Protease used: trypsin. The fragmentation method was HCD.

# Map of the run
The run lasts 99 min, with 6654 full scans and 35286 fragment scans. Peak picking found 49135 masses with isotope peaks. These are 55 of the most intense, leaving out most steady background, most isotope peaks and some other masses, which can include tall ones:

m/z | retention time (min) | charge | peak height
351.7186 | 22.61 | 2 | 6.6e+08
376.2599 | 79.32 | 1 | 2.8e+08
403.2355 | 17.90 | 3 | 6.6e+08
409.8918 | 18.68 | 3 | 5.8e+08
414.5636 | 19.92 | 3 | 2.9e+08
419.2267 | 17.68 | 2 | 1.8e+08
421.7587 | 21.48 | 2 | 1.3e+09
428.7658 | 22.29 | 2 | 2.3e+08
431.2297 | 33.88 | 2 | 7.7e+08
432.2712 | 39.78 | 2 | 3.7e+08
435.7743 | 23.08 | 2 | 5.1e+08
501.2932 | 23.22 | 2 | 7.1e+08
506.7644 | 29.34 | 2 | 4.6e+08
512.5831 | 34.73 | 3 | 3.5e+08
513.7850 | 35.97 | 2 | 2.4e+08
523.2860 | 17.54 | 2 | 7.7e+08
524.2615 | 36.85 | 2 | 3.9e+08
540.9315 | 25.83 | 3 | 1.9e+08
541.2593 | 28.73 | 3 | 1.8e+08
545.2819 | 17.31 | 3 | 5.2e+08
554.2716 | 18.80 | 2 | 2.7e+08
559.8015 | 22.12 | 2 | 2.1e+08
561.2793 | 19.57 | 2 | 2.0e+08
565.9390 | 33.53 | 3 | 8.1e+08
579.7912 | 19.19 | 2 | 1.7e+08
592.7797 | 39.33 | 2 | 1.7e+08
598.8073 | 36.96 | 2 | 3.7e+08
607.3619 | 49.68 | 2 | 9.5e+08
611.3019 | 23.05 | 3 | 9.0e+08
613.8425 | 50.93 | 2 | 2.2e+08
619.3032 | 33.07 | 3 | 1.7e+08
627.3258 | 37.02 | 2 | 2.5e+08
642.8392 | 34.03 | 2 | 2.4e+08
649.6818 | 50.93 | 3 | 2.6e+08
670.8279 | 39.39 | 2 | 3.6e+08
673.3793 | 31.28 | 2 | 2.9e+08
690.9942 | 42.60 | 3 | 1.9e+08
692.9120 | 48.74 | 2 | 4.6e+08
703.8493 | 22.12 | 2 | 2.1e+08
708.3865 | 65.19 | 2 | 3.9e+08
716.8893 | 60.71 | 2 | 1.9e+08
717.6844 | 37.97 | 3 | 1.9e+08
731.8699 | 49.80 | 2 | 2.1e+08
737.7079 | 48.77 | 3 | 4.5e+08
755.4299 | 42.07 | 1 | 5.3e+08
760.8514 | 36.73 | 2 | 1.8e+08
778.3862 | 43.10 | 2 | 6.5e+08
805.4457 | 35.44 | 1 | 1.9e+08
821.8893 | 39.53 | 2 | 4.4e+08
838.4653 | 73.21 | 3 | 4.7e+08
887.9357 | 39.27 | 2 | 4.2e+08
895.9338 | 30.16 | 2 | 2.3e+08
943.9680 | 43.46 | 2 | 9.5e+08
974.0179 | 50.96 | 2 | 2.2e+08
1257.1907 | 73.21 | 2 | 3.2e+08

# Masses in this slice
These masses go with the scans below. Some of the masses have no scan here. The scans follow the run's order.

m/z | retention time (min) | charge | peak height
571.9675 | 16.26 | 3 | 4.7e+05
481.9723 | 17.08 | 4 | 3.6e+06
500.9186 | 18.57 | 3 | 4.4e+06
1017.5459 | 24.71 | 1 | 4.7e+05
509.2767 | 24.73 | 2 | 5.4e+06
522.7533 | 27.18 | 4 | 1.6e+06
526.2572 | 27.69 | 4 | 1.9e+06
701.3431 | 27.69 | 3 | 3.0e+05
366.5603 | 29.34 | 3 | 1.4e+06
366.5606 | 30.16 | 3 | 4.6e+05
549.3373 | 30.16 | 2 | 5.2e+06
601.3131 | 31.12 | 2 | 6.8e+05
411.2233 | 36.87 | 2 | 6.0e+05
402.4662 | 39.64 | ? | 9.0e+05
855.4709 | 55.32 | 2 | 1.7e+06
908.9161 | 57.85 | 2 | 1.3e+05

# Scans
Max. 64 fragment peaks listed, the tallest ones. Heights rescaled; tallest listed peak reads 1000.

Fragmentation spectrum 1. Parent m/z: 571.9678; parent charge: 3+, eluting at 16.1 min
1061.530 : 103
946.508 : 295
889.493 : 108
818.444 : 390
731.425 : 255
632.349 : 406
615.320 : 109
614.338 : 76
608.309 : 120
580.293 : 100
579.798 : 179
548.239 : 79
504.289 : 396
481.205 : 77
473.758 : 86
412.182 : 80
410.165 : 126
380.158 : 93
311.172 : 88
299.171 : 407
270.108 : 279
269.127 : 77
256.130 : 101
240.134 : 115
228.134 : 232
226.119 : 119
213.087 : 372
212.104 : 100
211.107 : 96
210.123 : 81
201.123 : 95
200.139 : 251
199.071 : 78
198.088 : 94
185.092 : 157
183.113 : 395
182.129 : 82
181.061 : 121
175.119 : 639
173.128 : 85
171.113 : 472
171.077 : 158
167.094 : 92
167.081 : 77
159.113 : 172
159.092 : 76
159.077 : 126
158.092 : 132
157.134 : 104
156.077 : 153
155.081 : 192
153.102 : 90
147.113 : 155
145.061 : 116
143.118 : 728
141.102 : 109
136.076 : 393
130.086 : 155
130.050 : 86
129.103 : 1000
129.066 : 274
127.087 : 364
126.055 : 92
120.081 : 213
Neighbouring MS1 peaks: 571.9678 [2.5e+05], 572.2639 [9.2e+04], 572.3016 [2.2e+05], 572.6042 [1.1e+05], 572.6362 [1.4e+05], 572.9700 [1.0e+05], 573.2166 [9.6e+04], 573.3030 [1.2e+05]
Labelled peaks: y1 +R 175.119 | y4 +GSK[Carbamidomethyl] 504.289 | y5 +Q 632.349 | y7 +SV 818.444 | y8 +A 889.493 | y9 +G 946.508 | y9(2+) 473.758 | y10 +D 1061.530 | y11(2+) +P 579.798 | y12(2+) +G 608.309 | b2 +AV 171.113 | b3 +Q 299.171 | y1-NH3 158.092 | y5-H2O 614.338 | y5-NH3 615.320 | b2-H2O 153.102 | a2 143.118 | int(TGP) 256.130 | int(GPD) 270.108
Assignment: AVQVTGPDGASVQGSK[Carbamidomethyl]R
Posterior probability: 0.70

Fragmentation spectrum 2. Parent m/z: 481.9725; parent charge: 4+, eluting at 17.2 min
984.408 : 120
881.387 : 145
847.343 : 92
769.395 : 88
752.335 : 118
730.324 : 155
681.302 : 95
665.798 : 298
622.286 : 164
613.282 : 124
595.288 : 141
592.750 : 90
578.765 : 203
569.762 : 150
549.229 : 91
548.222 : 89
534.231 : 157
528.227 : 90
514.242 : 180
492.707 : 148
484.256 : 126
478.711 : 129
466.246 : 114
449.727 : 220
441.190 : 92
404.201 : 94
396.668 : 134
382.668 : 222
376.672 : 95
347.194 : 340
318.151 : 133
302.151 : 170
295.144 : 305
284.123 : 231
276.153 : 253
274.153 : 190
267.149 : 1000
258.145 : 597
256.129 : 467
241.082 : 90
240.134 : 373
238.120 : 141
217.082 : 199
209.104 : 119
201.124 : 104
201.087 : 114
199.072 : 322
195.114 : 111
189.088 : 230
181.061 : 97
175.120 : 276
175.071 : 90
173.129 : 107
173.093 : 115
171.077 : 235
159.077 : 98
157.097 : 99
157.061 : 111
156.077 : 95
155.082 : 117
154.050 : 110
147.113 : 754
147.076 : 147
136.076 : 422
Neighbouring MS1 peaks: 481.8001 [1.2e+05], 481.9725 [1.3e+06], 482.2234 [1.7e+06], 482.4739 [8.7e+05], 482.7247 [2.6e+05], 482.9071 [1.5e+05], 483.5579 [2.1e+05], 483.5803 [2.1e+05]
Labelled peaks: y1 +K 147.113 | y2 +E 276.153 | y3 +A 347.194 | y4 +H 484.256 | y6 +RE 769.395 | y7(2+) +E 449.727 | y8(2+) +E 514.242 | y9(2+) +E 578.765 | y10(2+) +S 622.286 | y11(2+) +S 665.798 | y12(2+) +E 730.324 | b2 +FF 295.144 | b3 +K[Carbamyl] 466.246 | b4 +E 595.288 | y2-H2O 258.145 | y9-H2O(2+) 569.762 | b7-NH3(2+) 441.190 | a2 267.149 | int(SS-CO) 147.076 | int(SS-H2O) 157.061 | int(AE-CO) 173.093 | int(SS) 175.071 | int(ES-CO) 189.088 | int(ES-H2O) 199.072 | int(AE) 201.087 | int(HA) 209.104 | int(ES) 217.082
Assignment: FFK[Carbamyl]ESSEEEREHAEK
Posterior probability: 0.75
Competing matches: [Carbamyl]-FFKESSEEEREHAEK 0.15
Positional isomers that this scan does not fully resolve.

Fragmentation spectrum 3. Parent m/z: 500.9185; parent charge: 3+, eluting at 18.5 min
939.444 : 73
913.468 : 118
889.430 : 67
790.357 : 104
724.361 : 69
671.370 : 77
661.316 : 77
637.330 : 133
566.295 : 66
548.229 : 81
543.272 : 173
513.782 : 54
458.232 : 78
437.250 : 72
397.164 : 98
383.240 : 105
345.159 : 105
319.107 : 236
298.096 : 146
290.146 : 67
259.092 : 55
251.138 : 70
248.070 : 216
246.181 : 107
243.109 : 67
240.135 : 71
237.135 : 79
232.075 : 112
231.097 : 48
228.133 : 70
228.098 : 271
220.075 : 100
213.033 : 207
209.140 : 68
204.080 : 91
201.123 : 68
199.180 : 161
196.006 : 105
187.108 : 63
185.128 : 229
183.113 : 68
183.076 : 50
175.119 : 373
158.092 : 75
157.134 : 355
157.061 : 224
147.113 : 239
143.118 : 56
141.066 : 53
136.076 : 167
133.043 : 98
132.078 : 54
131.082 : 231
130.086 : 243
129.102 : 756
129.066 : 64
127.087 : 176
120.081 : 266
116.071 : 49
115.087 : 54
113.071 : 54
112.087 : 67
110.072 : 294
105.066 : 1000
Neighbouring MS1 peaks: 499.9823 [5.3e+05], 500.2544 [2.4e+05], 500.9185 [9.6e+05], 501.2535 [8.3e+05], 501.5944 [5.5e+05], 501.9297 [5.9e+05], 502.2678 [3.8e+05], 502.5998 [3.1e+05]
Labelled peaks: no ion series assigned
Assignment: unknown

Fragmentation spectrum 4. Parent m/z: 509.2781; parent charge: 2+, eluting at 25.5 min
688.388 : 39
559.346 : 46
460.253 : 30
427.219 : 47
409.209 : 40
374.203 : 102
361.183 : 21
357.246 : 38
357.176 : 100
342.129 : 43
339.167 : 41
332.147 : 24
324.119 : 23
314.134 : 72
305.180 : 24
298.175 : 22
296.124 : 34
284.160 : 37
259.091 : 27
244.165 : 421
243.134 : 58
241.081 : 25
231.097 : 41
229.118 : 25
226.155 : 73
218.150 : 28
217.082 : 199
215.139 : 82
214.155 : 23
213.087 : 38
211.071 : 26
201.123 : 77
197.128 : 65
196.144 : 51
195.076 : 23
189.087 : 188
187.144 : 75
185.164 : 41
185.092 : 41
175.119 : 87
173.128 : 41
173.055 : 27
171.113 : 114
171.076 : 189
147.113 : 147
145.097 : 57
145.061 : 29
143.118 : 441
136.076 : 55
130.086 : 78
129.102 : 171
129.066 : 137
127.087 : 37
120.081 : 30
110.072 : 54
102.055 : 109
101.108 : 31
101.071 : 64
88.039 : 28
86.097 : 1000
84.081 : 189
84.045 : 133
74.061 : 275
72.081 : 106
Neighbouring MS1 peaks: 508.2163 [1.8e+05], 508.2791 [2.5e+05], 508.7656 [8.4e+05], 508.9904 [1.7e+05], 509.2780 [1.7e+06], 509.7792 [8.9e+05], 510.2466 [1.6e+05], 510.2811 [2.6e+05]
Labelled peaks: y1 +K 147.113 | y2 +P 244.165 | y3 +L 357.246 | y5 +TT 559.346 | y6 +E 688.388 | b2 +TD 217.082 | y1-H2O 129.102 | y1-NH3 130.086 | y2-H2O 226.155 | a1 74.061 | a2 189.087 | int(TL-CO) 187.144 | int(TL-H2O) 197.128 | int(DL-CO) 201.123 | int(ET-H2O) 213.087 | int(TL) 215.139 | int(DL) 229.118 | int(ET) 231.097 | int(LE) 243.134 | int(ETT-H2O) 314.134 | int(ETT) 332.147 | E-H2O immonium 84.045 | K-NH3 immonium 84.081 | L/I immonium 86.097 | D immonium 88.039 | K immonium 101.108 | E immonium 102.055
Assignment: TDLETTLPK
Posterior probability: 0.99

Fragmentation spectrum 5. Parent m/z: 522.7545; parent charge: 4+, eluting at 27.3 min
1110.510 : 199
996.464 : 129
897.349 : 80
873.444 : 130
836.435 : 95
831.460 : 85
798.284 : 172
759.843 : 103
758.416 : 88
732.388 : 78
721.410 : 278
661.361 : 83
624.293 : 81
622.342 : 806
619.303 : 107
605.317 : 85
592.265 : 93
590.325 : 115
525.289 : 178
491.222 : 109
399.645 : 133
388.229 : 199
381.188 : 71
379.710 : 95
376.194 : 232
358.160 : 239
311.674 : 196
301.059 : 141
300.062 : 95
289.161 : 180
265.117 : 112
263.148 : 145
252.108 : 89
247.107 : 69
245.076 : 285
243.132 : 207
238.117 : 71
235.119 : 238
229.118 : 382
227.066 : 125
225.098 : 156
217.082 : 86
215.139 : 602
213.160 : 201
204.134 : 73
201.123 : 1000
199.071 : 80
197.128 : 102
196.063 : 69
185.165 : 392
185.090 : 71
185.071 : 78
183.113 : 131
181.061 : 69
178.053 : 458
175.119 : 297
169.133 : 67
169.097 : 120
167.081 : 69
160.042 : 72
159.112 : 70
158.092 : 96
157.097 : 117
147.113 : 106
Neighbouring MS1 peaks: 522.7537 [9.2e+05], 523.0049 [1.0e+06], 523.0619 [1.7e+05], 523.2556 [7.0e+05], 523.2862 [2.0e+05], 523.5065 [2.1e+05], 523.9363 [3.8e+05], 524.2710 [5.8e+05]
Labelled peaks: y1 +R 175.119 | y2 +N 289.161 | y3 +V 388.229 | y4 +H 525.289 | y4(2+) 263.148 | y5 +P 622.342 | y5(2+) 311.674 | y6 +V 721.410 | y7 +D 836.435 | y8 +C[Carbamidomethyl] 996.464 | y9 +N 1110.510 | y10(2+) +H 624.293 | y13(2+) +PSS 759.843 | b2 +LE 243.132 | b3 +D 358.160 | y1-NH3 158.092 | y5-NH3 605.317 | a2 215.139
Assignment: LEDIVPSSHNC[Carbamidomethyl]DVPHVNR
Posterior probability: 0.99

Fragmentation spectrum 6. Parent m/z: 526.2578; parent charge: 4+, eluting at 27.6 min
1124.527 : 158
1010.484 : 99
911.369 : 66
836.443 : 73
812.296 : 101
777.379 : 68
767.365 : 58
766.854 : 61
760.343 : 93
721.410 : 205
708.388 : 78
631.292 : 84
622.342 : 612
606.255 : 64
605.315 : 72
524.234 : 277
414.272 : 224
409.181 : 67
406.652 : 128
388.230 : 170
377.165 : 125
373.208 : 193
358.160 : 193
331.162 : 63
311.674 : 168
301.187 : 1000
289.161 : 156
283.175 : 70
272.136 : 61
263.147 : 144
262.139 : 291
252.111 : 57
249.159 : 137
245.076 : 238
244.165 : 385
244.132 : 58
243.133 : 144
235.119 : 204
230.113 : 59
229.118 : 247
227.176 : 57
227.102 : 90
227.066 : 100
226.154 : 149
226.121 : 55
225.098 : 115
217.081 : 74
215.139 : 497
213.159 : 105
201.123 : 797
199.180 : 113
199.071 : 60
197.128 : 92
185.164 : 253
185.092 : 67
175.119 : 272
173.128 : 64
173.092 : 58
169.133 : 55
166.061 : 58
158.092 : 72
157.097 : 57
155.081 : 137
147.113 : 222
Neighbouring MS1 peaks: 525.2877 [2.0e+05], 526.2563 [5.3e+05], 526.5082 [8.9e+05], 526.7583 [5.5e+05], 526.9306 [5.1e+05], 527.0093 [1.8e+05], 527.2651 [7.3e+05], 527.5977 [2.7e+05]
Against scan 5, this peptide measures about 14.01 Da heavier. Shared peaks include scan 5's y1, y2, y3, y4(2+), y5, y5(2+), y6 and y7. Moved by the same mass, divided by the ion's charge: scan 5's y8 to 1010.484, y9 to 1124.527, y10(2+) to 631.292, y13(2+) to 766.854.
Labelled peaks: y1 +R 175.119 | y2 +N 289.161 | y3 +V 388.230 | y4(2+) +H 263.147 | y5 +P 622.342 | y5(2+) 311.674 | y6 +V 721.410 | y7 +D 836.443 | y8 +C[Propionamide] 1010.484 | y9 +N 1124.527 | y10(2+) +H 631.292 | y13(2+) +PSS 766.854 | b2 +LE 243.133 | b3 +D 358.160 | y1-NH3 158.092 | y2-NH3 272.136 | y5-NH3 605.315 | a2 215.139 | int(PSSH) 409.181
Assignment: LEDIVPSSHNC[Propionamide]DVPHVNR
Posterior probability: 0.90

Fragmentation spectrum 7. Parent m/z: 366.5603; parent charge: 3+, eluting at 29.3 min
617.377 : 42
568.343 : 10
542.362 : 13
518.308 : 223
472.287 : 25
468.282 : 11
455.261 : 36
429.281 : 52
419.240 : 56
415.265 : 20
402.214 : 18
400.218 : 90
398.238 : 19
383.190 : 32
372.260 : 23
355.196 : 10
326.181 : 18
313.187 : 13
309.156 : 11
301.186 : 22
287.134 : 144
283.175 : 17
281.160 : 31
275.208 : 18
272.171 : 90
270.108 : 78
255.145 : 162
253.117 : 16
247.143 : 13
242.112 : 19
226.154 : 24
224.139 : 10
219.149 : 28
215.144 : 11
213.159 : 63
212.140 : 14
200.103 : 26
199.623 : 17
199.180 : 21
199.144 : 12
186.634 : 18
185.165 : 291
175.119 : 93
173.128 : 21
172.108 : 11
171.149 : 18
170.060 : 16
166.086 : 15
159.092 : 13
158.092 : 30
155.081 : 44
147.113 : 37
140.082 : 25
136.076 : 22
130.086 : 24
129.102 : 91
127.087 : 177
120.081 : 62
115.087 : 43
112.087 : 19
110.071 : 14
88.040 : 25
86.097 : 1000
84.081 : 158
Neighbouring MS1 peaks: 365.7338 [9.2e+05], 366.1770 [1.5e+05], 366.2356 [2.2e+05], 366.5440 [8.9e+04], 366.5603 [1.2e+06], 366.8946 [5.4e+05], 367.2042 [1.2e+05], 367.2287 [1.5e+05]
Labelled peaks: no ion series assigned
Assignment: no reliable match

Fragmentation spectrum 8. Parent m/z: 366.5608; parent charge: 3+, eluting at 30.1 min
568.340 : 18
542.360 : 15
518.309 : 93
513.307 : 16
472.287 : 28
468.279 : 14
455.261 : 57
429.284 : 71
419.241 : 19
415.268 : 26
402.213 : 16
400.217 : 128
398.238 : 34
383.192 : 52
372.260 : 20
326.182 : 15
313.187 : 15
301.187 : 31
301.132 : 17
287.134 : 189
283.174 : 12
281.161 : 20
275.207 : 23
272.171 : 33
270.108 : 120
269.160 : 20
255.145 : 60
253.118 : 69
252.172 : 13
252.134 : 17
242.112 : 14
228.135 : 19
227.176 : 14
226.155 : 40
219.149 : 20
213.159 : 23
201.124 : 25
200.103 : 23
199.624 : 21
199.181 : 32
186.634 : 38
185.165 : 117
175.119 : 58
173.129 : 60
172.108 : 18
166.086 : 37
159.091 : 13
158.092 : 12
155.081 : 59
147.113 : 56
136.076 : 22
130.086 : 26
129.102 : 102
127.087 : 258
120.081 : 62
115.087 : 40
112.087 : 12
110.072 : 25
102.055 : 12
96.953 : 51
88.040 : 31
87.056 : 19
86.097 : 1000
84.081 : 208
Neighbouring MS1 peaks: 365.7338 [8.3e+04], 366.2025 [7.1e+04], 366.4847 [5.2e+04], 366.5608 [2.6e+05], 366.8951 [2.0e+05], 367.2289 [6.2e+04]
Labelled peaks: y1 +R 175.119 | y4 +SPL 472.287 | b3 +[Carbamyl]-AAT 287.134 | b4 +L 400.217 | b5 +L 513.307 | y4-NH3 455.261 | y4-NH3(2+) 228.135 | y5-NH3 568.340 | a1 87.056 | a2 158.092 | int(LS-CO) 173.129 | int(LL-CO) 199.181 | int(LS) 201.124 | int(LL) 227.176 | L/I immonium 86.097 | R-NH3 immonium 112.087
Assignment: [Carbamyl]-AATLLLSPLR
Posterior probability: 0.85

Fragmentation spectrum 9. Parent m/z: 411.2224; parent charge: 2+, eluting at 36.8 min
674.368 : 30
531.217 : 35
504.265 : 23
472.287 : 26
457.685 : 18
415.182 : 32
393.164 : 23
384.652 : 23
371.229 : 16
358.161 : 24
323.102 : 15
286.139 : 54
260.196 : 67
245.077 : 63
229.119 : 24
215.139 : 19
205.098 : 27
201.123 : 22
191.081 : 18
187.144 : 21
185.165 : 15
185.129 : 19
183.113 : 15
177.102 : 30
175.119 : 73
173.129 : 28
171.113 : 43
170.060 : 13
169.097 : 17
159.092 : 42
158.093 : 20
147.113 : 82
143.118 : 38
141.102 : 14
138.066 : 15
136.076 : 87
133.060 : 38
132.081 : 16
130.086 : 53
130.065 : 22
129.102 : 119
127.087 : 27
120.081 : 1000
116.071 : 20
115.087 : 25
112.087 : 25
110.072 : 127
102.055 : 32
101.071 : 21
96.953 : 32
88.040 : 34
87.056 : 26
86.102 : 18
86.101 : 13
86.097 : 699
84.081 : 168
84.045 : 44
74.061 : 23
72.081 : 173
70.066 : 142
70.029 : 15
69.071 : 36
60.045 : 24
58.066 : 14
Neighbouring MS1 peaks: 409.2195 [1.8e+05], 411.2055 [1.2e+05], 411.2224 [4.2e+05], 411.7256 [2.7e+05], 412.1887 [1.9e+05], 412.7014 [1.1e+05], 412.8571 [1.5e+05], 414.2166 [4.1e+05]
Labelled peaks: y1 +K 147.113 | y2 +L 260.196 | y4 +DE 504.265 | y6 +GL 674.368 | b2 +FG 205.098 | y1-H2O 129.102 | y1-NH3 130.086 | y3-H2O 371.229 | a2 177.102 | int(GL-CO) 143.118 | int(GL) 171.113 | int(LD-CO) 201.123 | int(LD) 229.119 | int(DE) 245.077 | int(GLD) 286.139 | int(LDE) 358.161 | int(GLDE) 415.182 | E-H2O immonium 84.045 | K-NH3 immonium 84.081 | L/I immonium 86.097 | D immonium 88.040 | E immonium 102.055 | F immonium 120.081
Assignment: FGLDELK
Posterior probability: 0.75

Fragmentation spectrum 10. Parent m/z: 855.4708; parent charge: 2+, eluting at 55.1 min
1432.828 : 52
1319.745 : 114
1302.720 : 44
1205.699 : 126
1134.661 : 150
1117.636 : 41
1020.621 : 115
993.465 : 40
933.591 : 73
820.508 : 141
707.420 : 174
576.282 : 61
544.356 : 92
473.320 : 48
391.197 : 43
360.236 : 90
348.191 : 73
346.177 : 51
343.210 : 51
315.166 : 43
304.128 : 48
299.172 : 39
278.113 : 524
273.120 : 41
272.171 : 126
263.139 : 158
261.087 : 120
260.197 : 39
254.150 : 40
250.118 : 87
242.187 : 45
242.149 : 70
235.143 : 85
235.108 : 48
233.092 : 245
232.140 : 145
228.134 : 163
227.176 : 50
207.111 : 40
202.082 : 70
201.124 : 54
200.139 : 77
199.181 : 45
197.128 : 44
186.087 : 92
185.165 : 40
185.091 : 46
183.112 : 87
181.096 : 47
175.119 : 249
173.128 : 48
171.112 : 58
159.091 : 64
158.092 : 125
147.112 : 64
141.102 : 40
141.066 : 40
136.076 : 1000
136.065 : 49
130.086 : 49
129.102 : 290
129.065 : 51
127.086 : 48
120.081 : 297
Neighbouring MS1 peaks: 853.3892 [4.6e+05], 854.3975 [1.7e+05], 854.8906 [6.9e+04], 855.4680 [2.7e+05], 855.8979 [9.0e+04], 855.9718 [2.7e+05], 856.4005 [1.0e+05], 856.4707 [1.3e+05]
Labelled peaks: y1 +R 175.119 | y2 +G 232.140 | y3 +K 360.236 | y4 +L 473.320 | y5 +A 544.356 | y6 +Y 707.420 | y7 +I 820.508 | y8 +I 933.591 | y9 +S 1020.621 | y10 +N 1134.661 | y11 +A 1205.699 | y12 +N 1319.745 | y13 +L 1432.828 | b2 +YN 278.113 | b3 +L 391.197 | b5 +NA 576.282 | y1-NH3 158.092 | y3-NH3 343.210 | y10-NH3 1117.636 | y12-NH3 1302.720 | b2-NH3 261.087 | a2 250.118 | int(SI-CO) 173.128 | int(SI-H2O) 183.112 | int(NA) 186.087 | int(II-CO) 199.181 | int(NL-CO) 200.139 | int(SI) 201.124 | int(NS) 202.082 | int(YA-CO) 207.111 | int(II) 227.176 | int(NL) 228.134 | int(YA) 235.108 | int(LK) 242.187 | int(ANS) 273.120 | int(LNA) 299.172 | int(NSI) 315.166 | int(IYA) 348.191 | Y immonium 136.076
Assignment: YNLNANSIIYALKGR
Posterior probability: 0.50
Competing matches: YNLNANSILYALKGR 0.50
I/L variants: identical fragment masses.

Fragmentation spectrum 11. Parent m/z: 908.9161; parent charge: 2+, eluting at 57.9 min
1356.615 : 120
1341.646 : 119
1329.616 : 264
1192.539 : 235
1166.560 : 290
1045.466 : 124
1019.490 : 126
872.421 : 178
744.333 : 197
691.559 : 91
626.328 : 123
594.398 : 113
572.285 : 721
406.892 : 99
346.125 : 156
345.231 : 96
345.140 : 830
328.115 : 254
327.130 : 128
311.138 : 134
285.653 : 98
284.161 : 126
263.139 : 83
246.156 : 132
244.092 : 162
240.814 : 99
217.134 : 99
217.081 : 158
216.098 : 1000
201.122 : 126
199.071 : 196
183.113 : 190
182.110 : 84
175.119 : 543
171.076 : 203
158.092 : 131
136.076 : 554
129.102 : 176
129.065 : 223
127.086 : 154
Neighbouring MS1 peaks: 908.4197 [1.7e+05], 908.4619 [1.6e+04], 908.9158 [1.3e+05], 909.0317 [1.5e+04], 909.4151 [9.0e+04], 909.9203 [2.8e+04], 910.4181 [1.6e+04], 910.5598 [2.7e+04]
Labelled peaks: no ion series assigned
Assignment: no confident match

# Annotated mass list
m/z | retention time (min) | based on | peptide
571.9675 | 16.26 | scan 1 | AVQVTGPDGASVQGSK[Carbamidomethyl]R (uncertain)
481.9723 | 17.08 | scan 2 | FFK[Carbamyl]ESSEEEREHAEK (site uncertain)
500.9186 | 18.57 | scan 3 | unlabelled
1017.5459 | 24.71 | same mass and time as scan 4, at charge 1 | TDLETTLPK
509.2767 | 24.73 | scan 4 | TDLETTLPK
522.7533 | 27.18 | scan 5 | LEDIVPSSHNC[Carbamidomethyl]DVPHVNR
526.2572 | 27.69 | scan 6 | LEDIVPSSHNC[Propionamide]DVPHVNR
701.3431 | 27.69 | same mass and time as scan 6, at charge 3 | LEDIVPSSHNC[Propionamide]DVPHVNR
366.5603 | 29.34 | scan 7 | unlabelled
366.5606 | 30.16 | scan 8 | [Carbamyl]-AATLLLSPLR
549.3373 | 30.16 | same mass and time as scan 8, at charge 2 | [Carbamyl]-AATLLLSPLR
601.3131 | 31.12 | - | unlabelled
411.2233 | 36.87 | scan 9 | FGLDELK (uncertain)
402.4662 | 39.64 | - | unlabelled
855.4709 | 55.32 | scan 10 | YNLNANSIIYALKGR (I or L uncertain)
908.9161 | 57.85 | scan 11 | unlabelled